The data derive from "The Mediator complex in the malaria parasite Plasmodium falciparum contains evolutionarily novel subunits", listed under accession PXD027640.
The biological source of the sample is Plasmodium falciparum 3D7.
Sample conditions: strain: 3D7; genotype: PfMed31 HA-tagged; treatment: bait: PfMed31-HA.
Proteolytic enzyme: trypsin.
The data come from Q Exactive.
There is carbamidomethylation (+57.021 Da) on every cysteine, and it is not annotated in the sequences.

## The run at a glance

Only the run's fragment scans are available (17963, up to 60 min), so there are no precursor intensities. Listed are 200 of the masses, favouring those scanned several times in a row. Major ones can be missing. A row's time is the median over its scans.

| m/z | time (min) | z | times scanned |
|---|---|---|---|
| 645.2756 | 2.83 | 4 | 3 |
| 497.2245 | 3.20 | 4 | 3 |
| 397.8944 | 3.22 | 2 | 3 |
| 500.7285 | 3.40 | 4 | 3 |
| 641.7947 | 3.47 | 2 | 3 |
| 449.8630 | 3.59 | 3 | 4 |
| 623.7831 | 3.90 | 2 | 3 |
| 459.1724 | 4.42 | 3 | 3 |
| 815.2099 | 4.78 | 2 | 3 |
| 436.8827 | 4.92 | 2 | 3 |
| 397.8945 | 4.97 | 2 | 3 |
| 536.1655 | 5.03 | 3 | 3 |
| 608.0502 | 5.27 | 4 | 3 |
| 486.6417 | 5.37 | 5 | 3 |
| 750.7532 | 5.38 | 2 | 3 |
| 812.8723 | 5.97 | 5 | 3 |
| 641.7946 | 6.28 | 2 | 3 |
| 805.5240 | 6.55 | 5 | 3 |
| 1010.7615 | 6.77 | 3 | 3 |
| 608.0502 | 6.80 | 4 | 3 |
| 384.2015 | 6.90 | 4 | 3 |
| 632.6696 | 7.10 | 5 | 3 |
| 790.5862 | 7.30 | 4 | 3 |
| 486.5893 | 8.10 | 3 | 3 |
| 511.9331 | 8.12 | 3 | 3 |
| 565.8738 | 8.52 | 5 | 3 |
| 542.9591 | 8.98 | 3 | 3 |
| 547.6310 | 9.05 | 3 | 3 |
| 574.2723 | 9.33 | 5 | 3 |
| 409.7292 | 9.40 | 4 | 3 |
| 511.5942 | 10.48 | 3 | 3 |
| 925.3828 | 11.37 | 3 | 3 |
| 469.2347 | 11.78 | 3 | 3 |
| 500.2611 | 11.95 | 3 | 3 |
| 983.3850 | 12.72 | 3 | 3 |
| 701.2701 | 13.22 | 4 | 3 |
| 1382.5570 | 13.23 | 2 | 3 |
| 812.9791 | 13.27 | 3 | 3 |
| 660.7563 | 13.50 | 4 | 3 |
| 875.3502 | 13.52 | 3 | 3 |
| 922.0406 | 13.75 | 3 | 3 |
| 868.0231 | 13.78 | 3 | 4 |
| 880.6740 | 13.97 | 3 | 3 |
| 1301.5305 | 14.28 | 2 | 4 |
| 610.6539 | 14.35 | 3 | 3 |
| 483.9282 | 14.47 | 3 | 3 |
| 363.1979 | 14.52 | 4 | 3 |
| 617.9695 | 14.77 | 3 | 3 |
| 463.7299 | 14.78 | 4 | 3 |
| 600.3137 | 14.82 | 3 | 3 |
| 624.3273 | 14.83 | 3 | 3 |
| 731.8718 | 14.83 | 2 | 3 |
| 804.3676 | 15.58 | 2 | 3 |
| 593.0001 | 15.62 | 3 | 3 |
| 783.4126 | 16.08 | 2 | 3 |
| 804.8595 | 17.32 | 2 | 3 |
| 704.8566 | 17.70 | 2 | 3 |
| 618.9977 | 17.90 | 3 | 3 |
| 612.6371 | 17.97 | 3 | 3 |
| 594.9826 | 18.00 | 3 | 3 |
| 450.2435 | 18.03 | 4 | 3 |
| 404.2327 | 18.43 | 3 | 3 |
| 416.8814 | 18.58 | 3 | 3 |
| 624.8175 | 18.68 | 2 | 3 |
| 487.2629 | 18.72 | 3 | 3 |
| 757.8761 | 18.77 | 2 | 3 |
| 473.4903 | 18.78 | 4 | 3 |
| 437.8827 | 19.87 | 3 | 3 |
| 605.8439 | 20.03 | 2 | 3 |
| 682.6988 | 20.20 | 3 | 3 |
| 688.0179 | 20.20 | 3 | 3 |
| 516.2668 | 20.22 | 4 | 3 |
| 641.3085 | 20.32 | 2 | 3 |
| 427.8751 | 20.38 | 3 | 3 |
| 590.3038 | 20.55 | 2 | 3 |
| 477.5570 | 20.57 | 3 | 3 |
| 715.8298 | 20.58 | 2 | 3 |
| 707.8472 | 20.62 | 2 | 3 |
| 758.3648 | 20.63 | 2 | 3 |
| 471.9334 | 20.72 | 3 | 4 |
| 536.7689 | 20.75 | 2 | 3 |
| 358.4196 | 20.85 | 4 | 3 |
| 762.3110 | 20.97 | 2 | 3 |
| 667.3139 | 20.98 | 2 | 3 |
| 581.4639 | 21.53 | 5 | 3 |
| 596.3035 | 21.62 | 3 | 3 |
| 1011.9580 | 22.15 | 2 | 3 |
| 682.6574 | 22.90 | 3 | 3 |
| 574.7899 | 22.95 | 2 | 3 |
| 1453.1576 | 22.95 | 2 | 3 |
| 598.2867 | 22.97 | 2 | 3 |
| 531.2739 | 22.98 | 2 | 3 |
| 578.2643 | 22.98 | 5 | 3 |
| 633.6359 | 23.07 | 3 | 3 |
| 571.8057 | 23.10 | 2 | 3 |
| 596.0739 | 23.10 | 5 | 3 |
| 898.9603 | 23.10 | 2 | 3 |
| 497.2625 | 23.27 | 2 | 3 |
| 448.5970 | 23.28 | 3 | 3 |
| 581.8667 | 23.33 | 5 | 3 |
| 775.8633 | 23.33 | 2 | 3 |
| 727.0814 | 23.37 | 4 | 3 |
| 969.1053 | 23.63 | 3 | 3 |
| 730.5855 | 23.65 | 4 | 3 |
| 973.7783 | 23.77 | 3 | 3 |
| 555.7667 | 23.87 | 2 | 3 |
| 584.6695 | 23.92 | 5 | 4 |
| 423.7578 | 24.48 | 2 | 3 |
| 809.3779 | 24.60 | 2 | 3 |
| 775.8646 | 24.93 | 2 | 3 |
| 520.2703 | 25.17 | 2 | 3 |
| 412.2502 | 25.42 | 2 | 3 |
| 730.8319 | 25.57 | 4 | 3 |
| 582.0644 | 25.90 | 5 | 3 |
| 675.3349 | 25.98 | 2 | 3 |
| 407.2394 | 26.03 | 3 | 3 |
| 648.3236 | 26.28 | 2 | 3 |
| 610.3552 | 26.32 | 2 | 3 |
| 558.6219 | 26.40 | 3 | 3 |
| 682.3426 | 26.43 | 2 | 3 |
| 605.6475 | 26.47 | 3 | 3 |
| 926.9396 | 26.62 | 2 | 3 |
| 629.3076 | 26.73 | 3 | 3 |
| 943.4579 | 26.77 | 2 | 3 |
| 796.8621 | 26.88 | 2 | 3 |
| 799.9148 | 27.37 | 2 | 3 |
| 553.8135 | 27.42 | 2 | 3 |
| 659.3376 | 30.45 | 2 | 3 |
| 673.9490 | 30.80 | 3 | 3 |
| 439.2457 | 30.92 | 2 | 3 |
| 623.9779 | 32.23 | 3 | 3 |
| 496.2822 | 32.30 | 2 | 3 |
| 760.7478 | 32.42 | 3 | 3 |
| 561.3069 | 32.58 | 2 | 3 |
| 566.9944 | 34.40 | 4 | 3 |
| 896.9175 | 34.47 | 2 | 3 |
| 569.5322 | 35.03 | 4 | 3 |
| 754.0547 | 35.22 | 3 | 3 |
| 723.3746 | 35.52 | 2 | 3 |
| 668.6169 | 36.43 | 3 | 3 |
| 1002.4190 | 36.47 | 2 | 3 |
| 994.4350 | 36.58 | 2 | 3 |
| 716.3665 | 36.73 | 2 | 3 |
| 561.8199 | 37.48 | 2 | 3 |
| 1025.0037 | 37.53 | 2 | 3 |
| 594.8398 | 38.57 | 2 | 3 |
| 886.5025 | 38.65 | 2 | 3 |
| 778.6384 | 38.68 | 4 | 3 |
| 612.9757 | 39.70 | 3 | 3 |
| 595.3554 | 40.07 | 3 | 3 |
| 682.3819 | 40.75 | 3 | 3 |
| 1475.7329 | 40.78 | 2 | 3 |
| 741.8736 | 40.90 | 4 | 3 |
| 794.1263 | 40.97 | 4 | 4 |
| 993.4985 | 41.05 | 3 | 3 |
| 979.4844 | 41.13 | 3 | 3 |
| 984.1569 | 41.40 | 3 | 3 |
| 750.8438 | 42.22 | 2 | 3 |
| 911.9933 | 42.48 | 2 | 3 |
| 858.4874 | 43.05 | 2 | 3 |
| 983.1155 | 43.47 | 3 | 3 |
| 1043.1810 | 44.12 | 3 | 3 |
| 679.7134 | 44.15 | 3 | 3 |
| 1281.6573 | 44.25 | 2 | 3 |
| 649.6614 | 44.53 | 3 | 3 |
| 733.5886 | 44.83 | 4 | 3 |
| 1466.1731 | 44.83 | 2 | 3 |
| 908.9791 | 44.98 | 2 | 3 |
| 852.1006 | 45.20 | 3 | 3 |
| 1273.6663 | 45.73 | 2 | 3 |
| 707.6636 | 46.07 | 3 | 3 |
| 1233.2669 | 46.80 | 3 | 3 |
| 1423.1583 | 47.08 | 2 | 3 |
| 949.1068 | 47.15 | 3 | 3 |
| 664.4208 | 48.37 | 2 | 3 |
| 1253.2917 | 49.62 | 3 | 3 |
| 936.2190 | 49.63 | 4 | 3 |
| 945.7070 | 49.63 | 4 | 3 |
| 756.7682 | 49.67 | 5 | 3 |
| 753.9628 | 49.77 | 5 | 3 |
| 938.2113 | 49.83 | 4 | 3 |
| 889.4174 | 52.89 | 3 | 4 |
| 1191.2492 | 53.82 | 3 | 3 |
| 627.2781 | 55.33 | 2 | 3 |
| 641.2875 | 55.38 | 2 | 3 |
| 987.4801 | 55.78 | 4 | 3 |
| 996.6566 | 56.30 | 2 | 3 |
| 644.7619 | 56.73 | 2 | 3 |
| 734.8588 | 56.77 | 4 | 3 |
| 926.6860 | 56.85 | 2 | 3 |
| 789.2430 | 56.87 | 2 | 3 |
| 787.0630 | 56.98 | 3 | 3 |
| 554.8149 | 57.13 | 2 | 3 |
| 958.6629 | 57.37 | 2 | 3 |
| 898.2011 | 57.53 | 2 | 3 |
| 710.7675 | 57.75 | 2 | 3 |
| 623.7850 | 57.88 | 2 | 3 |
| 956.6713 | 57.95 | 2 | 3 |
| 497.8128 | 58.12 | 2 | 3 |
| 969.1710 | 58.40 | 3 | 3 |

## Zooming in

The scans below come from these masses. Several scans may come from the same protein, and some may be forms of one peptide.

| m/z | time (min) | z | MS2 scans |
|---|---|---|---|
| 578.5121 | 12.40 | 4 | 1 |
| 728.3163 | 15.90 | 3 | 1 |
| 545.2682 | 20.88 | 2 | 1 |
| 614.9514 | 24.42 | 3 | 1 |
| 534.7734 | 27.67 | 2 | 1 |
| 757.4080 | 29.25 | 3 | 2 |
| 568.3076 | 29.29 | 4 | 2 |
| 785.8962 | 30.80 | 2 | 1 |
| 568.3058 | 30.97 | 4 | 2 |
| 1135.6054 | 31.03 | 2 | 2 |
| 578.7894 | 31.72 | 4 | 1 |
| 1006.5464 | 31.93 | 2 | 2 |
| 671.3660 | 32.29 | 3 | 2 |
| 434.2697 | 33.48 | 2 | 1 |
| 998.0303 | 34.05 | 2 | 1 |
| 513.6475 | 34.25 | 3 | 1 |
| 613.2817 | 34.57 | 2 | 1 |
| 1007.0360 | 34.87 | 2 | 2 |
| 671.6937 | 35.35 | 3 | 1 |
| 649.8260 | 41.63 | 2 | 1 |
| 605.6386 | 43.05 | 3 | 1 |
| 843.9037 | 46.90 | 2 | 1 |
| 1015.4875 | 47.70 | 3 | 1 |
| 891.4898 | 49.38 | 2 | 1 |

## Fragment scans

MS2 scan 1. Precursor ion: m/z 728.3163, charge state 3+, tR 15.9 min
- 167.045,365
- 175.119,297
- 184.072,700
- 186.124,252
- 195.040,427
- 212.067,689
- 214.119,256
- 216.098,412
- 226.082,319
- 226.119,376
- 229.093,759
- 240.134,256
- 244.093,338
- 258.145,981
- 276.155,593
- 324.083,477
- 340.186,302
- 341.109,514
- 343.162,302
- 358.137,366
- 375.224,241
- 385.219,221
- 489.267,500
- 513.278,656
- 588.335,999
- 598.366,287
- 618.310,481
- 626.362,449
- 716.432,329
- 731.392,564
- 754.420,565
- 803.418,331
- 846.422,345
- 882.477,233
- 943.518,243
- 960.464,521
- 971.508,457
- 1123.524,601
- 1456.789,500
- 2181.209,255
Assigned peaks: 276.16 is y2; 375.22 is y3; 489.27 is y4; 618.31 is y5; 731.39 is y6; 846.42 is y7; 960.46 is y8; 1123.52 is y9; 229.09 is b2; 358.14 is b3; 258.15 is y2-H2O; 212.07 is b2-NH3; 341.11 is b3-NH3; 186.12 is internal NV-CO; 214.12 is internal NV; 216.10 is internal NT; 226.08 is internal NE-H2O; 244.09 is internal NE; 343.16 is internal NDL
Peptide candidates:
  NNENTEDDKYNDLENVEK	0.99
Protein: Uncharacterized protein (PF3D7_0921700, Q8I2T6)

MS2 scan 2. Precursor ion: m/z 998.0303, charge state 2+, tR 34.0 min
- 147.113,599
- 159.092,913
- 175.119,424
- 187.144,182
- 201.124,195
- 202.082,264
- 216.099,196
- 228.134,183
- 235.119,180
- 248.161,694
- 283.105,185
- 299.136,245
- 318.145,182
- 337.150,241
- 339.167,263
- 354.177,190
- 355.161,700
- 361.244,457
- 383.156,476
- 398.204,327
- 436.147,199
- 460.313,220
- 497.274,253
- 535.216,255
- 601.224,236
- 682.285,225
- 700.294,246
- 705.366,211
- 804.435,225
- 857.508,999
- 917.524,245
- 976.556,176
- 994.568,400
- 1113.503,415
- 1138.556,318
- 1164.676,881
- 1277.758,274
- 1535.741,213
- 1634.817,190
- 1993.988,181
Assigned peaks: 147.11 is y1; 248.16 is y2; 361.24 is y3; 460.31 is y4; 857.51 is y8; 994.57 is y9; 1164.68 is y11; 1277.76 is y12; 383.16 is b4; 1138.56 is b11; 1535.74 is b15; 1634.82 is b16; 976.56 is y9-H2O; 700.29 is b7-H2O; 355.16 is a4; 202.08 is internal SN; 235.12 is internal HP; 299.14 is internal PSN; 398.20 is internal PSNV; 497.27 is internal PSNVV
Peptide candidates:
  VN[Ammonia-loss]GESTFIGIHPSNVVLTK	0.70
  none of these	0.30
Protein: 60S ribosomal protein L26, putative (PF3D7_0312800, O77364), if the peptide is right

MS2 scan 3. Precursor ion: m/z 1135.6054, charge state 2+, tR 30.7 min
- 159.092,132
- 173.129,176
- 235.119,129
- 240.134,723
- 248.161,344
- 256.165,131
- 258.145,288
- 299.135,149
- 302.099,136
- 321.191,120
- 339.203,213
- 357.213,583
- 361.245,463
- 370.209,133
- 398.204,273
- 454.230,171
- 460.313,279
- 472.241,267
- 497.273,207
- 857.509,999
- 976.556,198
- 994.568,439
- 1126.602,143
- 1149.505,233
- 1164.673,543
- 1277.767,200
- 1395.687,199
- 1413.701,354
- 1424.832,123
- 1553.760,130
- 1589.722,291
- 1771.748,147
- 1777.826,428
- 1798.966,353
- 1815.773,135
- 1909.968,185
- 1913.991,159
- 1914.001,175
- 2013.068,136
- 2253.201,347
Assigned peaks: 248.16 is y2; 361.25 is y3; 460.31 is y4; 857.51 is y8; 994.57 is y9; 1164.67 is y11; 1277.77 is y12; 1424.83 is y13; 1798.97 is y17; 1914.00 is y18; 2013.07 is y19; 258.15 is b2; 357.21 is b3; 472.24 is b4; 1413.70 is b13; 1909.97 is b18; 976.56 is y9-H2O; 240.13 is b2-H2O; 339.20 is b3-H2O; 454.23 is b4-H2O; 1395.69 is b13-H2O; 1126.60 is prec-H2O²⁺; 235.12 is internal HP; 299.14 is internal PSN; 302.10 is internal N[Deamidated]GE; 398.20 is internal PSNV; 497.27 is internal PSNVV
Peptide candidates:
  EKVN[Deamidated]GESTFIGIHPSNVVLTK	0.99
Protein: 60S ribosomal protein L26, putative (PF3D7_0312800, O77364)

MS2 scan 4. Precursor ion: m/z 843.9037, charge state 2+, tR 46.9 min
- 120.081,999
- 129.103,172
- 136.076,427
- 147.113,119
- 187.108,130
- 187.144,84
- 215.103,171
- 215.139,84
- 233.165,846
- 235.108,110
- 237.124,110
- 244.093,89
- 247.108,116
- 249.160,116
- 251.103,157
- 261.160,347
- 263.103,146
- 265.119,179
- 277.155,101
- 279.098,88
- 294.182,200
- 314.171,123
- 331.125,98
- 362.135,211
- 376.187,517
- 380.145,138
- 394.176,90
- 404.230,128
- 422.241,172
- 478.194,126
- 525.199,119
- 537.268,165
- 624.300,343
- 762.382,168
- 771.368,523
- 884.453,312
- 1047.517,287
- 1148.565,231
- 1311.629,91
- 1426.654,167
Assigned peaks: 147.11 is y1; 294.18 is y2; 422.24 is y3; 537.27 is y4; 624.30 is y5; 771.37 is y6; 884.45 is y7; 1047.52 is y8; 1148.57 is y9; 1311.63 is y10; 1426.65 is y11; 261.16 is b2; 376.19 is b3; 129.10 is y1-H2O; 277.16 is y2-NH3; 404.23 is y3-H2O; 233.17 is a2; 235.11 is internal FS; 237.12 is internal YT-CO; 244.09 is internal DQ; 247.11 is internal YT-H2O; 251.10 is internal DY-CO; 263.10 is internal FD; 265.12 is internal YT; 279.10 is internal DY; 331.13 is internal SDQ; 362.14 is internal DYT-H2O; 380.15 is internal DYT; 478.19 is internal FSDQ; 120.08 is imm. F; 136.08 is imm. Y
Peptide candidates:
  LFDYTYIFSDQFK	0.99
Protein: Putative rRNA methyltransferase (PF3D7_1354300, Q8IDF8)

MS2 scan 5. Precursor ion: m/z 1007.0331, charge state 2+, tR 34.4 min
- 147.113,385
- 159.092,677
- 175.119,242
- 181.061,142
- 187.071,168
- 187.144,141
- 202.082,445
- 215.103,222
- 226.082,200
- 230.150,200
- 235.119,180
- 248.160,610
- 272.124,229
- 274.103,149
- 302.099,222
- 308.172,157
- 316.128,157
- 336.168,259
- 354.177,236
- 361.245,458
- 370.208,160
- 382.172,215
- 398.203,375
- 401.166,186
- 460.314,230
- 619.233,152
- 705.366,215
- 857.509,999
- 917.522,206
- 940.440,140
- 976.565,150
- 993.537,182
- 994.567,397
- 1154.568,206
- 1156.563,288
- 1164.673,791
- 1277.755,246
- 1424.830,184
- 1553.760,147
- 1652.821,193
Compared with scan 3, the neutral mass is about 257.14 Da lighter. Recurring here: that scan's y2, y3, y4, y8, y9, y11, y12 and y13. Moved by the same mass: scan 3's b4 to 215.10 (b2 here), b13 to 1156.56 (b11 here), b18 to 1652.82 (b16 here).
Assigned peaks: 147.11 is y1; 248.16 is y2; 361.25 is y3; 460.31 is y4; 857.51 is y8; 994.57 is y9; 1164.67 is y11; 1277.76 is y12; 1424.83 is y13; 215.10 is b2; 272.12 is b3; 401.17 is b4; 1156.56 is b11; 1553.76 is b15; 1652.82 is b16; 230.15 is y2-H2O; 976.57 is y9-H2O; 187.07 is internal GE; 202.08 is internal SN; 235.12 is internal HP; 274.10 is internal GES; 302.10 is internal N[Deamidated]GE; 308.17 is internal GIH; 398.20 is internal PSNV
Peptide candidates:
  VN[Deamidated]GESTFIGIHPSNVVLTK	0.98
Protein: 60S ribosomal protein L26, putative (PF3D7_0312800, O77364)

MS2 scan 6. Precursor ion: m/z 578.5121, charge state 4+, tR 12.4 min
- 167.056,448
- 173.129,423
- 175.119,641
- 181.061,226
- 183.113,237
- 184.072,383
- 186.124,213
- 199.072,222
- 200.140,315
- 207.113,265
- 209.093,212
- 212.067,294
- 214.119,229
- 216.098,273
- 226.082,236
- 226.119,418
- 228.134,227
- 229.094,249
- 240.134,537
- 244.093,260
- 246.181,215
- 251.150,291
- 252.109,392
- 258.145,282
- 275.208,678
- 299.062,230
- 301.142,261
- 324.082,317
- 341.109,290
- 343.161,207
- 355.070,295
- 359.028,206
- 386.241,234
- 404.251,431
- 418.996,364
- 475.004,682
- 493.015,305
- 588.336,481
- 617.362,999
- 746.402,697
Relative to scan 1, this peptide measures about 128.09 Da heavier. The peaks in common include that scan's b2. Shifted by that mass: scan 1's y2 to 404.25 (y3 here), y4 to 617.36 (y5 here), y5 to 746.40 (y6 here).
Assigned peaks: 275.21 is y2; 404.25 is y3; 617.36 is y5; 746.40 is y6; 229.09 is b2; 386.24 is y3-H2O; 212.07 is b2-NH3; 341.11 is b3-NH3; 343.16 is internal NDL
Peptide candidates:
  NNENTEDDKYNDLENVEKK	0.90
Protein: Uncharacterized protein (PF3D7_0921700, Q8I2T6)

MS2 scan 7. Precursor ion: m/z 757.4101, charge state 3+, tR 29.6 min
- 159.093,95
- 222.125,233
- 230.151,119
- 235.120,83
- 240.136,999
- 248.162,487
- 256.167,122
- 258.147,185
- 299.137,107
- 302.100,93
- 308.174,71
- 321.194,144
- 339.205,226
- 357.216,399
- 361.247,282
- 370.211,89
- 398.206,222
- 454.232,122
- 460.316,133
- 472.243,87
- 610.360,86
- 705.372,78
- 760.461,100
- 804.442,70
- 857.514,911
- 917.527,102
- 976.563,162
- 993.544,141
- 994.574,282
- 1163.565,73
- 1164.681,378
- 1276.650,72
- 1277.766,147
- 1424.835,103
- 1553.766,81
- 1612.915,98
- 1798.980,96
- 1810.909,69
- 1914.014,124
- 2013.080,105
The same neutral mass as scan 3, in a different charge state. Recurring here: that scan's y8, y9, y11, y12, y13, y17, y18 and y19.
Assigned peaks: 248.16 is y2; 361.25 is y3; 460.32 is y4; 760.46 is y7; 857.51 is y8; 994.57 is y9; 1164.68 is y11; 1277.77 is y12; 1424.84 is y13; 1612.92 is y15; 1798.98 is y17; 1914.01 is y18; 2013.08 is y19; 258.15 is b2; 357.22 is b3; 472.24 is b4; 1163.57 is b11; 1276.65 is b12; 1810.91 is b17; 976.56 is y9-H2O; 240.14 is b2-H2O; 339.21 is b3-H2O; 454.23 is b4-H2O; 230.15 is a2; 235.12 is internal HP; 299.14 is internal PSN; 302.10 is internal N[Deamidated]GE; 308.17 is internal GIH; 398.21 is internal PSNV; 610.36 is internal PSNVVL
Peptide candidates:
  EKVN[Deamidated]GESTFIGIHPSNVVLTK	0.90
Protein: 60S ribosomal protein L26, putative (PF3D7_0312800, O77364)

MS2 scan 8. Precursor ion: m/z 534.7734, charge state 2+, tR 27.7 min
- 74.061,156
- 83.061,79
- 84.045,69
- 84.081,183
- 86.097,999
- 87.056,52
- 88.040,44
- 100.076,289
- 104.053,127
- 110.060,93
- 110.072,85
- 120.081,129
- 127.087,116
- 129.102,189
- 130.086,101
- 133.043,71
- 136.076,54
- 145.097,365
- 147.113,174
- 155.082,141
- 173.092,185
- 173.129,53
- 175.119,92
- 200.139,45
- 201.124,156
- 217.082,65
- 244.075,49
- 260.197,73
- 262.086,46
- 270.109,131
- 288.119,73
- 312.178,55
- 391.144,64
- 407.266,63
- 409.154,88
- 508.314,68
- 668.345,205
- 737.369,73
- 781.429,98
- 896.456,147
Assigned peaks: 147.11 is y1; 260.20 is y2; 407.27 is y3; 508.31 is y4; 668.35 is y5; 781.43 is y6; 896.46 is y7; 173.09 is b2; 288.12 is b3; 129.10 is y1-H2O; 130.09 is y1-NH3; 155.08 is b2-H2O; 270.11 is b3-H2O; 145.10 is a2; 217.08 is internal TD; 244.08 is internal CT-H2O; 262.09 is internal CT; 391.14 is internal CTF-H2O; 409.15 is internal CTF; 74.06 is imm. T; 84.08 is imm. K-NH3; 86.10 is imm. L/I; 88.04 is imm. D; 120.08 is imm. F; 133.04 is imm. C(cam)
Peptide candidates:
  ATDICTFIK	0.99
Protein: Putative rRNA methyltransferase (PF3D7_1354300, Q8IDF8)

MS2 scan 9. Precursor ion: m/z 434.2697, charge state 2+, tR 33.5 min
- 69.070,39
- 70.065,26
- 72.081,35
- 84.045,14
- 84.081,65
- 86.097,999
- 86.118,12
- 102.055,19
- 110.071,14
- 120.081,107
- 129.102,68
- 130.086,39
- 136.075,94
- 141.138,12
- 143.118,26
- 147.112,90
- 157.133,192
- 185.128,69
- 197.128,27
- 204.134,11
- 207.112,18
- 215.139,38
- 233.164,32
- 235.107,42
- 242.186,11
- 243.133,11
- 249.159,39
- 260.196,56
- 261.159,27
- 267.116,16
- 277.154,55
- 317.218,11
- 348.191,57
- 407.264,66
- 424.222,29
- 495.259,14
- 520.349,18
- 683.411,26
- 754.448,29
Assigned peaks: 147.11 is y1; 260.20 is y2; 407.26 is y3; 520.35 is y4; 683.41 is y5; 754.45 is y6; 185.13 is b2; 348.19 is b3; 129.10 is y1-H2O; 130.09 is y1-NH3; 242.19 is y2-H2O; 157.13 is a2; 207.11 is internal AY-CO; 233.16 is internal IF-CO; 235.11 is internal AY; 249.16 is internal YI-CO; 261.16 is internal IF; 277.15 is internal YI; 424.22 is internal YIF; 495.26 is internal AYIF; 84.08 is imm. K-NH3; 86.10 is imm. L/I; 120.08 is imm. F; 136.08 is imm. Y
Peptide candidates:
  IAYIFLK	0.99
Protein: Putative rRNA methyltransferase (PF3D7_1354300, Q8IDF8)

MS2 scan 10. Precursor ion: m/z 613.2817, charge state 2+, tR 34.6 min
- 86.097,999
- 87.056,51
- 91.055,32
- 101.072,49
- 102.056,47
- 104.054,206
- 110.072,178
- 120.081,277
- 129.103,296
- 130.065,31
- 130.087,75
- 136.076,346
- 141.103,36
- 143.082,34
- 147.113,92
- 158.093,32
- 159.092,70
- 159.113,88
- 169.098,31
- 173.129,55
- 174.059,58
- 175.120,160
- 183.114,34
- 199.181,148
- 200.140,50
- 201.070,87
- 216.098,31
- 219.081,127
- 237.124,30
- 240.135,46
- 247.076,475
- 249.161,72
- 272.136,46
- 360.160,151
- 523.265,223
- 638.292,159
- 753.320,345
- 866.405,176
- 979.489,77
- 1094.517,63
Assigned peaks: 175.12 is y1; 523.27 is y4; 638.29 is y5; 753.32 is y6; 866.41 is y7; 979.49 is y8; 1094.52 is y9; 247.08 is b2; 360.16 is b3; 158.09 is y1-NH3; 272.14 is y2-NH3; 219.08 is a2; 86.10 is imm. L/I; 87.06 is imm. N; 104.05 is imm. M; 120.08 is imm. F
Peptide candidates:
  MDLIDDSFNR	0.99
Protein: Putative rRNA methyltransferase (PF3D7_1354300, Q8IDF8)

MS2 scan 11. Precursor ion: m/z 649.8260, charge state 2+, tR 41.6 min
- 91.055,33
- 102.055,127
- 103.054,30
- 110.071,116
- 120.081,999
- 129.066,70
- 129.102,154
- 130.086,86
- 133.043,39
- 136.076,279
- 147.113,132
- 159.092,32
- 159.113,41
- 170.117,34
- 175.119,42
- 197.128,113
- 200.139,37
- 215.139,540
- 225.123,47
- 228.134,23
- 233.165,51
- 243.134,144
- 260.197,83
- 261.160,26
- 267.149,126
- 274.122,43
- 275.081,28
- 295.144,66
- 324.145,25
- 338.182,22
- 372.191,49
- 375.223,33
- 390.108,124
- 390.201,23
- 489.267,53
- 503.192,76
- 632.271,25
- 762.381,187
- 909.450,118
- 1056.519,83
Assigned peaks: 147.11 is y1; 260.20 is y2; 375.22 is y3; 489.27 is y4; 762.38 is y6; 909.45 is y7; 1056.52 is y8; 243.13 is b2; 390.20 is b3; 129.10 is y1-H2O; 130.09 is y1-NH3; 632.27 is y5-NH3; 225.12 is b2-H2O; 372.19 is b3-H2O; 102.06 is a1; 215.14 is a2; 233.17 is internal IF-CO; 261.16 is internal IF; 267.15 is internal FF-CO; 274.12 is internal LC; 275.08 is internal CN; 295.14 is internal FF; 390.11 is internal CND; 503.19 is internal LCND; 120.08 is imm. F; 133.04 is imm. C(cam)
Peptide candidates:
  EIFFLCNDLK	0.99
Protein: Putative rRNA methyltransferase (PF3D7_1354300, Q8IDF8)

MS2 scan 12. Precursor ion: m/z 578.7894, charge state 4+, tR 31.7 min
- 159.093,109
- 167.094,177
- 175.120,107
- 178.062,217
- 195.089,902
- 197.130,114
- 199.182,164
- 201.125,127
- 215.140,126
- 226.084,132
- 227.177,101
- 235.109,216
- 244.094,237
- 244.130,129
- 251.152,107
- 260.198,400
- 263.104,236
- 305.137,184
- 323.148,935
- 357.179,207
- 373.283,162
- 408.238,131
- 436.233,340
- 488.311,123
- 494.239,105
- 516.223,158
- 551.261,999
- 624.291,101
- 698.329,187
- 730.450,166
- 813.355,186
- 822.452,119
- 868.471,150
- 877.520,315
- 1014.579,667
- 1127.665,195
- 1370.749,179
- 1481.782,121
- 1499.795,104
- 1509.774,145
Assigned peaks: 260.20 is y2; 373.28 is y3; 488.31 is y4; 730.45 is y6; 877.52 is y7; 1014.58 is y8; 1127.67 is y9; 1370.75 is y11; 1499.80 is y12; 195.09 is b2; 323.15 is b3; 436.23 is b4; 551.26 is b5; 698.33 is b6; 813.36 is b7; 1481.78 is y12-H2O; 305.14 is b3-H2O; 167.09 is a2; 408.24 is a4; 199.18 is internal IL-CO; 226.08 is internal EN-H2O; 227.18 is internal IL; 235.11 is internal DF-CO; 244.09 is internal EN; 244.13 is internal KD; 251.15 is internal IH; 263.10 is internal DF; 357.18 is internal QLD; 494.24 is internal HQLD
Peptide candidates:
  GHQLDFDENEIHFNKDILK	0.99
Protein: Putative rRNA methyltransferase (PF3D7_1354300, Q8IDF8)

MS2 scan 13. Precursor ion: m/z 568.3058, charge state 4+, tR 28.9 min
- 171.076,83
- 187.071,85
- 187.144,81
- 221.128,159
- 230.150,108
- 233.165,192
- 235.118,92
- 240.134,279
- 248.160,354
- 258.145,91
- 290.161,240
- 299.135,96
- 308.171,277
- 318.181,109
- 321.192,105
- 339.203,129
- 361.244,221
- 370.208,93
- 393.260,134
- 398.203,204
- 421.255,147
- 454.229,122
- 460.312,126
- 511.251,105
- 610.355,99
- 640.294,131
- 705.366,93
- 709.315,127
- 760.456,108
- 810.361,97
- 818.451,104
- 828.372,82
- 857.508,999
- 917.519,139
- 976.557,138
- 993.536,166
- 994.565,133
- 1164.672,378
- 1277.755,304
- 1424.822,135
The same neutral mass as scan 3, in a different charge state, but 2 min earlier. Shared peaks include scan 3's y2, y3, y4, y8, y9, y11, y12 and y13.
Assigned peaks: 248.16 is y2; 361.24 is y3; 460.31 is y4; 760.46 is y7; 857.51 is y8; 994.57 is y9; 1164.67 is y11; 1277.76 is y12; 1424.82 is y13; 258.15 is b2; 976.56 is y9-H2O; 240.13 is b2-H2O; 339.20 is b3-H2O; 454.23 is b4-H2O; 511.25 is b5-H2O; 640.29 is b6-H2O; 828.37 is b8-H2O; 230.15 is a2; 187.07 is internal GE; 235.12 is internal HP; 299.14 is internal PSN; 308.17 is internal GIH; 318.18 is internal FIG; 398.20 is internal PSNV; 421.26 is internal IGIH; 610.36 is internal PSNVVL
Peptide candidates:
  EKVN[Deamidated]GESTFIGIHPSNVVLTK	0.98
Protein: 60S ribosomal protein L26, putative (PF3D7_0312800, O77364)

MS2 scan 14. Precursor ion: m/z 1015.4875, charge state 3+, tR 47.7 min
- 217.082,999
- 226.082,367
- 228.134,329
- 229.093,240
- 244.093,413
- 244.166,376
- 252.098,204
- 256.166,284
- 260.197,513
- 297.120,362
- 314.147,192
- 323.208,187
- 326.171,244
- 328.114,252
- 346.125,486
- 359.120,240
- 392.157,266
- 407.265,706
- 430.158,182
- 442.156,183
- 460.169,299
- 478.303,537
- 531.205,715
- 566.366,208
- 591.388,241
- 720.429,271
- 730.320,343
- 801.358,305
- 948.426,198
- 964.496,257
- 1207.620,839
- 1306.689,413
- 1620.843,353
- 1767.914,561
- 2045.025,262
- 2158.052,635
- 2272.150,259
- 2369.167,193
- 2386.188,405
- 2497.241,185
Assigned peaks: 260.20 is y2; 407.27 is y3; 478.30 is y4; 591.39 is y5; 720.43 is y6; 964.50 is y8; 1207.62 is y10; 1306.69 is y11; 1620.84 is y14; 1767.91 is y15; 2045.03 is y17; 2272.15 is y19; 2386.19 is y20; 217.08 is b2; 346.13 is b3; 460.17 is b4; 531.21 is b5; 2369.17 is y20-NH3; 2497.24 is y21-NH3; 328.11 is b3-H2O; 442.16 is b4-H2O; 226.08 is internal EN-H2O; 228.13 is internal NL; 229.09 is internal NN; 244.09 is internal EN; 314.15 is internal NAQ; 359.12 is internal DEN; 392.16 is internal NNY; 430.16 is internal DENA
Peptide candidates:
  TDENAQNLNNYFSNLVKDEDELAFIK	0.99
Protein: Putative rRNA methyltransferase (PF3D7_1354300, Q8IDF8)

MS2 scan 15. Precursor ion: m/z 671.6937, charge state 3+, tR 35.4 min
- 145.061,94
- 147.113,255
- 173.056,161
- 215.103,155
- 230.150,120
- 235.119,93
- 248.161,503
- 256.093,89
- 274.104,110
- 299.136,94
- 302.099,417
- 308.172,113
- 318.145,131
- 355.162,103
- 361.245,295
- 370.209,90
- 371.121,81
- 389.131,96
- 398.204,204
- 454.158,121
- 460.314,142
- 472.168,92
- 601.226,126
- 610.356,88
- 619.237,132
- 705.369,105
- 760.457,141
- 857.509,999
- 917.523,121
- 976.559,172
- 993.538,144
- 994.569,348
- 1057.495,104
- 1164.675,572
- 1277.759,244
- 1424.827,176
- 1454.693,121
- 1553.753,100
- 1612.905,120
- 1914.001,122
The same neutral mass as scan 5, at another charge. Recurring here: scan 5's y2, y3, y4, y8, y9, y11, y12 and y13.
Assigned peaks: 147.11 is y1; 248.16 is y2; 361.25 is y3; 460.31 is y4; 760.46 is y7; 857.51 is y8; 994.57 is y9; 1164.68 is y11; 1277.76 is y12; 1424.83 is y13; 1612.91 is y15; 1914.00 is y18; 215.10 is b2; 1454.69 is b14; 1553.75 is b15; 230.15 is y2-H2O; 976.56 is y9-H2O; 145.06 is internal N[Deamidated]G-CO; 173.06 is internal N[Deamidated]G; 235.12 is internal HP; 256.09 is internal GES-H2O; 274.10 is internal GES; 299.14 is internal PSN; 302.10 is internal N[Deamidated]GE; 308.17 is internal GIH; 389.13 is internal N[Deamidated]GES; 398.20 is internal PSNV; 610.36 is internal PSNVVL
Peptide candidates:
  VN[Deamidated]GESTFIGIHPSNVVLTK	0.98
Protein: 60S ribosomal protein L26, putative (PF3D7_0312800, O77364)

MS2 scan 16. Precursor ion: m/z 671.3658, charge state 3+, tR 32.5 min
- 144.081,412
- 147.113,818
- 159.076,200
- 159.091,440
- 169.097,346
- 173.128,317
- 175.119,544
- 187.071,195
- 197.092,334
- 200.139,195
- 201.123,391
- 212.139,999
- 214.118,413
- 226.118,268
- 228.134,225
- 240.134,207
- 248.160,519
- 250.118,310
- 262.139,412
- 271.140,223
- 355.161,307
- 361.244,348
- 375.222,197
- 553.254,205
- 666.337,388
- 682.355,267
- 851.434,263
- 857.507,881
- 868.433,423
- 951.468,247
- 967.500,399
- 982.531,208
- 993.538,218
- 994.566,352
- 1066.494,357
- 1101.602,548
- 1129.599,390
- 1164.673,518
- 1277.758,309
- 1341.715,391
Relative to scan 5, the neutral mass is about 0.98 Da lighter. The peaks in common include that scan's y1, y2, y3, y8, y9, y11 and y12. Shifted by that mass: scan 5's b3 to 271.14.
Assigned peaks: 147.11 is y1; 248.16 is y2; 361.24 is y3; 857.51 is y8; 994.57 is y9; 1164.67 is y11; 1277.76 is y12; 214.12 is b2; 271.14 is b3; 197.09 is b2-NH3
Peptide candidates:
  VNGESTFIGIHPSNVVLTK	0.99
Protein: 60S ribosomal protein L26, putative (PF3D7_0312800, O77364)

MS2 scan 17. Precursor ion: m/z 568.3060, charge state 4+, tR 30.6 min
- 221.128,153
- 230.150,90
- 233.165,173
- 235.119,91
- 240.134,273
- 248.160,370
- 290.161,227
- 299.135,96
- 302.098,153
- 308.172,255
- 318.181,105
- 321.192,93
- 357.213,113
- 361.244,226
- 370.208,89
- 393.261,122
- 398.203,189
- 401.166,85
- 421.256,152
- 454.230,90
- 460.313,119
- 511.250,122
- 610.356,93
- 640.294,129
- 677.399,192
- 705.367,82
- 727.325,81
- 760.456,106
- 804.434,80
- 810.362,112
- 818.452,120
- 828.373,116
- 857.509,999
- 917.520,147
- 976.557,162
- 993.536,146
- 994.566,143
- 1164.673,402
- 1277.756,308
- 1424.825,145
The same precursor as scan 13, but 2 min later. Shared peaks include that scan's y3, y4, y7, y8, y9, y11, y12 and y13.
Assigned peaks: 248.16 is y2; 361.24 is y3; 460.31 is y4; 760.46 is y7; 857.51 is y8; 994.57 is y9; 1164.67 is y11; 1277.76 is y12; 1424.83 is y13; 357.21 is b3; 976.56 is y9-H2O; 240.13 is b2-H2O; 454.23 is b4-H2O; 511.25 is b5-H2O; 640.29 is b6-H2O; 727.33 is b7-H2O; 828.37 is b8-H2O; 230.15 is a2; 235.12 is internal HP; 299.14 is internal PSN; 302.10 is internal N[Deamidated]GE; 308.17 is internal GIH; 318.18 is internal FIG; 398.20 is internal PSNV; 401.17 is internal VN[Deamidated]GE; 421.26 is internal IGIH; 610.36 is internal PSNVVL
Peptide candidates:
  EKVN[Deamidated]GESTFIGIHPSNVVLTK	0.98
Protein: 60S ribosomal protein L26, putative (PF3D7_0312800, O77364)

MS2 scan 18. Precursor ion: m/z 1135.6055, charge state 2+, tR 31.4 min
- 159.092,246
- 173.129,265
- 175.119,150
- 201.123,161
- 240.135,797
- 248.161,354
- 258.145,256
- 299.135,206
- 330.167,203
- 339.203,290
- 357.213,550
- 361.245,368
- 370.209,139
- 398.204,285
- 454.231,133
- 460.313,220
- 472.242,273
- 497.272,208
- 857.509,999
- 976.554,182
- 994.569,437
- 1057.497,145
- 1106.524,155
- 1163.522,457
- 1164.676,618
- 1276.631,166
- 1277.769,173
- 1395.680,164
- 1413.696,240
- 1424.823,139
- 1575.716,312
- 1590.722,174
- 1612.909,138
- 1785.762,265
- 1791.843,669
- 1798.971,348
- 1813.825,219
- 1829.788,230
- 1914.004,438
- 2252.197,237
Same precursor as scan 3. Recurring here: that scan's y4, y8, y9, y11, y12, y13, y17 and y18.
Assigned peaks: 248.16 is y2; 361.25 is y3; 460.31 is y4; 857.51 is y8; 994.57 is y9; 1164.68 is y11; 1277.77 is y12; 1424.82 is y13; 1612.91 is y15; 1798.97 is y17; 1914.00 is y18; 258.15 is b2; 357.21 is b3; 472.24 is b4; 1413.70 is b13; 976.55 is y9-H2O; 240.14 is b2-H2O; 339.20 is b3-H2O; 454.23 is b4-H2O; 1395.68 is b13-H2O; 299.14 is internal PSN; 398.20 is internal PSNV; 497.27 is internal PSNVV
Peptide candidates:
  EKVN[Deamidated]GESTFIGIHPSNVVLTK	0.99
Protein: 60S ribosomal protein L26, putative (PF3D7_0312800, O77364)

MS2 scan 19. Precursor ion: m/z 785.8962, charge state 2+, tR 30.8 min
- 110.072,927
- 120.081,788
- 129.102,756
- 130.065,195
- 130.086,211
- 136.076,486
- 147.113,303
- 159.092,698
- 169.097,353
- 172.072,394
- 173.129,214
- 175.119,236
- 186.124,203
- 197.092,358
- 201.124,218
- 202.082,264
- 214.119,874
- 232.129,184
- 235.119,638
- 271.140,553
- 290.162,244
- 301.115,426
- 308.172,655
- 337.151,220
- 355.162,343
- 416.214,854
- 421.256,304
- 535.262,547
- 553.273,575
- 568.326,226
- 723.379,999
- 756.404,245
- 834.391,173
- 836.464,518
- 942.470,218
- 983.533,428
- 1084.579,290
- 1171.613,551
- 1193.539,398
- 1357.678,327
Against scan 16, this peptide measures about 441.30 Da lighter. Shared peaks include scan 16's b2 and b3. Shifted by that mass: scan 16's y8 to 416.21 (y4 here), y9 to 553.27 (y5 here), y11 to 723.38 (y7 here), y12 to 836.46 (y8 here).
Assigned peaks: 232.13 is y2; 416.21 is y4; 553.27 is y5; 723.38 is y7; 836.46 is y8; 983.53 is y9; 1084.58 is y10; 1171.61 is y11; 1357.68 is y13; 214.12 is b2; 271.14 is b3; 535.26 is y5-H2O; 197.09 is b2-NH3; 186.12 is a2; 172.07 is internal NG; 202.08 is internal SN; 235.12 is internal HP; 301.12 is internal NGE; 308.17 is internal GIH; 421.26 is internal IGIH; 110.07 is imm. H; 120.08 is imm. F
Peptide candidates:
  VNGESTFIGIHPSNV	0.99
Protein: 60S ribosomal protein L26, putative (PF3D7_0312800, O77364)

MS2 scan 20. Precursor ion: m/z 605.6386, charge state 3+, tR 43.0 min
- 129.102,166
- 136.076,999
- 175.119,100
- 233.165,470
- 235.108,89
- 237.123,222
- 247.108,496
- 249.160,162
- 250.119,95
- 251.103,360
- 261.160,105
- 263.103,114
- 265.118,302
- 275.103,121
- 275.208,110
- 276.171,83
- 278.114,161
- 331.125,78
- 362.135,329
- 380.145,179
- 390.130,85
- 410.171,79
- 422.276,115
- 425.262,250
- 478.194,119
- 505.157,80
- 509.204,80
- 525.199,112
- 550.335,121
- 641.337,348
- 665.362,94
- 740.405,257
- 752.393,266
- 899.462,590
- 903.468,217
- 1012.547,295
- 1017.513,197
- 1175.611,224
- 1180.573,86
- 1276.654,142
Against scan 4, the neutral mass is about 128.10 Da heavier. Recurring here: scan 4's b2. Moved by the same mass: that scan's y1 to 275.21 (y2 here), y2 to 422.28 (y3 here), y3 to 550.34 (y4 here), y4 to 665.36 (y5 here), y5 to 752.39 (y6 here).
Assigned peaks: 275.21 is y2; 422.28 is y3; 550.34 is y4; 665.36 is y5; 752.39 is y6; 899.46 is y7; 1012.55 is y8; 1175.61 is y9; 1276.65 is y10; 261.16 is b2; 129.10 is y1-H2O; 233.17 is a2; 235.11 is internal FS; 237.12 is internal YT-CO; 247.11 is internal YT-H2O; 263.10 is internal FD; 265.12 is internal YT; 276.17 is internal FK; 331.13 is internal SDQ; 362.14 is internal DYT-H2O; 380.15 is internal DYT; 478.19 is internal FSDQ; 136.08 is imm. Y
Peptide candidates:
  LFDYTYIFSDQFKK	0.99
Protein: Putative rRNA methyltransferase (PF3D7_1354300, Q8IDF8)
Looks chimeric with: EYDDLYNYVTDHLR (3+, m/z 605.94): 175.12 is y1; 425.26 is y3; 641.34 is y5; 740.41 is y6; 903.47 is y7; 1017.51 is y8; 1180.57 is y9

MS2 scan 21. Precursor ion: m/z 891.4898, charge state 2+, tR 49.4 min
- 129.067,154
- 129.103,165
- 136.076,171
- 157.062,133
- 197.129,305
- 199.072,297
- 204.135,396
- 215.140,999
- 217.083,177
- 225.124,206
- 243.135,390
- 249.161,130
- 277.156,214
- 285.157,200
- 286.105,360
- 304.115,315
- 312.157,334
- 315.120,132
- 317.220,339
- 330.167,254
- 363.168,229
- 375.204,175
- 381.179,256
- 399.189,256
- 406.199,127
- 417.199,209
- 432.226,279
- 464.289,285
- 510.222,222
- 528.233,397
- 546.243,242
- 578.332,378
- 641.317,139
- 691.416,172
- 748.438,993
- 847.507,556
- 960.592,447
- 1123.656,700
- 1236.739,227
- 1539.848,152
Assigned peaks: 204.14 is y2; 317.22 is y3; 464.29 is y4; 578.33 is y5; 691.42 is y6; 748.44 is y7; 847.51 is y8; 960.59 is y9; 1123.66 is y10; 1236.74 is y11; 1539.85 is y14; 243.14 is b2; 330.17 is b3; 417.20 is b4; 546.24 is b5; 129.10 is y1-H2O; 225.12 is b2-H2O; 312.16 is b3-H2O; 399.19 is b4-H2O; 528.23 is b5-H2O; 641.32 is b6-H2O; 215.14 is a2; 199.07 is internal SE-H2O; 217.08 is internal SE; 249.16 is internal IY-CO; 277.16 is internal IY; 285.16 is internal GLN; 286.11 is internal SSE-H2O; 304.12 is internal SSE; 375.20 is internal LNF; 406.20 is internal EIY; 432.23 is internal GLNF; 136.08 is imm. Y
Peptide candidates:
  EISSEIYLVGLNFLGK	0.99
Protein: Putative rRNA methyltransferase (PF3D7_1354300, Q8IDF8)

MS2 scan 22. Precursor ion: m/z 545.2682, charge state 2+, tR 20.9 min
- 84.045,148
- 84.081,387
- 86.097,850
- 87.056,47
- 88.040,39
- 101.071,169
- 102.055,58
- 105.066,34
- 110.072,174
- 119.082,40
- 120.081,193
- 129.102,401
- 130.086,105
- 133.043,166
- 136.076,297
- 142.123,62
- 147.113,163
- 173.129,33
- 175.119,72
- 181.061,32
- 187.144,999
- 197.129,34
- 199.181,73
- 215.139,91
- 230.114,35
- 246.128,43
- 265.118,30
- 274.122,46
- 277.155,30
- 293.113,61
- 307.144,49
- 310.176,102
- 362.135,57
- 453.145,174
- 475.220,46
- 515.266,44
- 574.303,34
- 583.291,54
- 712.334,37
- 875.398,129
Assigned peaks: 147.11 is y1; 310.18 is y2; 583.29 is y4; 712.33 is y5; 875.40 is y6; 215.14 is b2; 129.10 is y1-H2O; 130.09 is y1-NH3; 197.13 is b2-H2O; 187.14 is a2; 246.13 is internal CI-CO; 265.12 is internal YE-CO; 274.12 is internal CI; 277.16 is internal IY; 293.11 is internal YE; 453.15 is internal YEC; 84.05 is imm. E-H2O; 84.08 is imm. K-NH3; 86.10 is imm. L/I; 102.06 is imm. E; 133.04 is imm. C(cam); 136.08 is imm. Y
Peptide candidates:
  TIYECIYK	0.99
Protein: Putative rRNA methyltransferase (PF3D7_1354300, Q8IDF8)

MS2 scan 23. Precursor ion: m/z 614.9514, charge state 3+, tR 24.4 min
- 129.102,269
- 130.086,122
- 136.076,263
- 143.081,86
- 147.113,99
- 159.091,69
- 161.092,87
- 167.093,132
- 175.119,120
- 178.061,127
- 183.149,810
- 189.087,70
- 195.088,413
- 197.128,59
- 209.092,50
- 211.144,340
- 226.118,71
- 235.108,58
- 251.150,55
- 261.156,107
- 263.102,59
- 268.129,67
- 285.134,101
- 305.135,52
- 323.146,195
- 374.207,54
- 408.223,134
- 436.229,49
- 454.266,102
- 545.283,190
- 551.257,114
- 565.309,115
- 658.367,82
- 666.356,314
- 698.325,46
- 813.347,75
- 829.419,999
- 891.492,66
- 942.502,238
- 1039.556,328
Compared with scan 12, this peptide measures about 469.30 Da lighter. The peaks in common include that scan's b2, b3, b4, b5, b6 and b7. Moved by the same mass: that scan's y6 to 261.16 (y2 here), y7 to 408.22 (y3 here), y8 to 545.28 (y4 here), y9 to 658.37 (y5 here).
Assigned peaks: 147.11 is y1; 261.16 is y2; 408.22 is y3; 545.28 is y4; 658.37 is y5; 195.09 is b2; 323.15 is b3; 436.23 is b4; 551.26 is b5; 698.33 is b6; 813.35 is b7; 129.10 is y1-H2O; 130.09 is y1-NH3; 305.14 is b3-H2O; 167.09 is a2
Peptide candidates:
  GHQLDFDENEIHFNK	0.99
Protein: Putative rRNA methyltransferase (PF3D7_1354300, Q8IDF8)
Looks chimeric with: STPIYTYNLR (2+, m/z 614.32): 175.12 is y1; 189.09 is b2; 565.31 is y4; 666.36 is y5; 829.42 is y6; 942.50 is y7; 1039.56 is y8

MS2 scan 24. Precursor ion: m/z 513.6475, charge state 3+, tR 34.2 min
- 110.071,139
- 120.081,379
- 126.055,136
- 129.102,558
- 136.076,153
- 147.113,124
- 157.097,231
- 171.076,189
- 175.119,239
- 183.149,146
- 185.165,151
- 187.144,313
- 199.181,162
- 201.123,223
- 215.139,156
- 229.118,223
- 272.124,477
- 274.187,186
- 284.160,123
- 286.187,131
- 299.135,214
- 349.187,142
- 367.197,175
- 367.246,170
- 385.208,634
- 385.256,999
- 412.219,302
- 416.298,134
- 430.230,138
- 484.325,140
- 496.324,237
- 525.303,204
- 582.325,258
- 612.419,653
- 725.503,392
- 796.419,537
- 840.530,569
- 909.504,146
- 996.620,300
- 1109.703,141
Assigned peaks: 147.11 is y1; 416.30 is y3; 612.42 is y5; 725.50 is y6; 840.53 is y7; 996.62 is y9; 1109.70 is y10; 430.23 is b4; 129.10 is y1-H2O; 286.19 is y2-NH3; 496.32 is y4-NH3; 299.14 is b3-H2O; 412.22 is b4-H2O; 525.30 is b5-H2O; 582.33 is b6-H2O; 796.42 is b8-H2O; 909.50 is b9-H2O; 157.10 is internal GV; 187.14 is internal TI-CO; 201.12 is internal DL-CO; 215.14 is internal TI; 229.12 is internal DL; 272.12 is internal GVD; 367.25 is internal PIR; 385.21 is internal IGVD
Peptide candidates:
  QSTIIGVDLVPIRK	0.99
Protein: Putative rRNA methyltransferase (PF3D7_1354300, Q8IDF8)

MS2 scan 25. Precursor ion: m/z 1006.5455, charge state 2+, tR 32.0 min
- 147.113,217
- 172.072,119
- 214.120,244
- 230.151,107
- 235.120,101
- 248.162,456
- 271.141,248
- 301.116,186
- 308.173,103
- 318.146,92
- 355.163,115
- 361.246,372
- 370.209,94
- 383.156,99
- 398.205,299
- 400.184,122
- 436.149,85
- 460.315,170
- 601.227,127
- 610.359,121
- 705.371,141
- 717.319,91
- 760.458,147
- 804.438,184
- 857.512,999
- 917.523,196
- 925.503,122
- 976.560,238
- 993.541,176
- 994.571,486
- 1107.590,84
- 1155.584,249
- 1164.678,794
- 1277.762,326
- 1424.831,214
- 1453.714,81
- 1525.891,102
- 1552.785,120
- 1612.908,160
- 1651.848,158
The same neutral mass as scan 16, at another charge. Recurring here: scan 16's b3, y1, y2, y3, y8, y9, y11 and y12.
Assigned peaks: 147.11 is y1; 248.16 is y2; 361.25 is y3; 460.32 is y4; 760.46 is y7; 857.51 is y8; 994.57 is y9; 1164.68 is y11; 1277.76 is y12; 1424.83 is y13; 1525.89 is y14; 1612.91 is y15; 214.12 is b2; 271.14 is b3; 400.18 is b4; 1155.58 is b11; 1453.71 is b14; 1552.79 is b15; 1651.85 is b16; 230.15 is y2-H2O; 976.56 is y9-H2O; 383.16 is b4-NH3; 717.32 is b7-H2O; 172.07 is internal NG; 235.12 is internal HP; 301.12 is internal NGE; 308.17 is internal GIH; 398.21 is internal PSNV; 610.36 is internal PSNVVL
Peptide candidates:
  VNGESTFIGIHPSNVVLTK	0.99
Protein: 60S ribosomal protein L26, putative (PF3D7_0312800, O77364)

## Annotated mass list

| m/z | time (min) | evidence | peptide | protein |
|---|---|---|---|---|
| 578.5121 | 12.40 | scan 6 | NNENTEDDKYNDLENVEKK | Uncharacterized protein (Q8I2T6) |
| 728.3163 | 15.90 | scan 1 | NNENTEDDKYNDLENVEK | Uncharacterized protein (Q8I2T6) |
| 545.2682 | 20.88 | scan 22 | TIYECIYK | Putative rRNA methyltransferase (Q8IDF8) |
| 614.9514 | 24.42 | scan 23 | GHQLDFDENEIHFNK | Putative rRNA methyltransferase (Q8IDF8) |
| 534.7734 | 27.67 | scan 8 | ATDICTFIK | Putative rRNA methyltransferase (Q8IDF8) |
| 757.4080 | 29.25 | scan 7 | EKVN[Deamidated]GESTFIGIHPSNVVLTK | 60S ribosomal protein L26, putative (O77364) |
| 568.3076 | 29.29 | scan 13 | EKVN[Deamidated]GESTFIGIHPSNVVLTK | 60S ribosomal protein L26, putative (O77364) |
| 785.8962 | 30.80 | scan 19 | VNGESTFIGIHPSNV | 60S ribosomal protein L26, putative (O77364) |
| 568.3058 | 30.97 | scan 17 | EKVN[Deamidated]GESTFIGIHPSNVVLTK | 60S ribosomal protein L26, putative (O77364) |
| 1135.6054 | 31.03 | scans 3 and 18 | EKVN[Deamidated]GESTFIGIHPSNVVLTK | 60S ribosomal protein L26, putative (O77364) |
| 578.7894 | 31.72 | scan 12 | GHQLDFDENEIHFNKDILK | Putative rRNA methyltransferase (Q8IDF8) |
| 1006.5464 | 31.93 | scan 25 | VNGESTFIGIHPSNVVLTK | 60S ribosomal protein L26, putative (O77364) |
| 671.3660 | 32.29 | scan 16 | VNGESTFIGIHPSNVVLTK | 60S ribosomal protein L26, putative (O77364) |
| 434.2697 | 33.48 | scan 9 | IAYIFLK | Putative rRNA methyltransferase (Q8IDF8) |
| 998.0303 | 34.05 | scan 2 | VN[Ammonia-loss]GESTFIGIHPSNVVLTK (uncertain) | 60S ribosomal protein L26, putative (O77364), if the peptide is right |
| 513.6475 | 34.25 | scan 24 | QSTIIGVDLVPIRK | Putative rRNA methyltransferase (Q8IDF8) |
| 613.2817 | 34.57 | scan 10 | MDLIDDSFNR | Putative rRNA methyltransferase (Q8IDF8) |
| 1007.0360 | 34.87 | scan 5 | VN[Deamidated]GESTFIGIHPSNVVLTK | 60S ribosomal protein L26, putative (O77364) |
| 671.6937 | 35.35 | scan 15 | VN[Deamidated]GESTFIGIHPSNVVLTK | 60S ribosomal protein L26, putative (O77364) |
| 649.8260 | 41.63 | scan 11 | EIFFLCNDLK | Putative rRNA methyltransferase (Q8IDF8) |
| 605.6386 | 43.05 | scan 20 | LFDYTYIFSDQFKK | Putative rRNA methyltransferase (Q8IDF8) |
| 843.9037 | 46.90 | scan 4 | LFDYTYIFSDQFK | Putative rRNA methyltransferase (Q8IDF8) |
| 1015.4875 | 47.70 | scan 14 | TDENAQNLNNYFSNLVKDEDELAFIK | Putative rRNA methyltransferase (Q8IDF8) |
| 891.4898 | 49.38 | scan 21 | EISSEIYLVGLNFLGK | Putative rRNA methyltransferase (Q8IDF8) |

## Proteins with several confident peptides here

- Scans 1 and 6: 2 peptides of Uncharacterized protein (PF3D7_0921700, Q8I2T6). These scans cover residues 236-254 of its 569 residues.
- Scans 3, 5, 7, 13, 15, 16, 17, 18, 19 and 25: 3 peptides of 60S ribosomal protein L26, putative (PF3D7_0312800, O77364). These scans cover residues 87-107 of its 126 residues. Scan 2 may belong here too.
- Scans 4, 8, 9, 10, 11, 12, 14, 20, 21, 22, 23 and 24: 12 peptides of Putative rRNA methyltransferase (PF3D7_1354300, Q8IDF8). These scans cover residues 69-82, 144-150, 189-204, 210-223, 292-300, 330-337, 344-353, 477-495, 801-826 and 839-848 of its 1019 residues.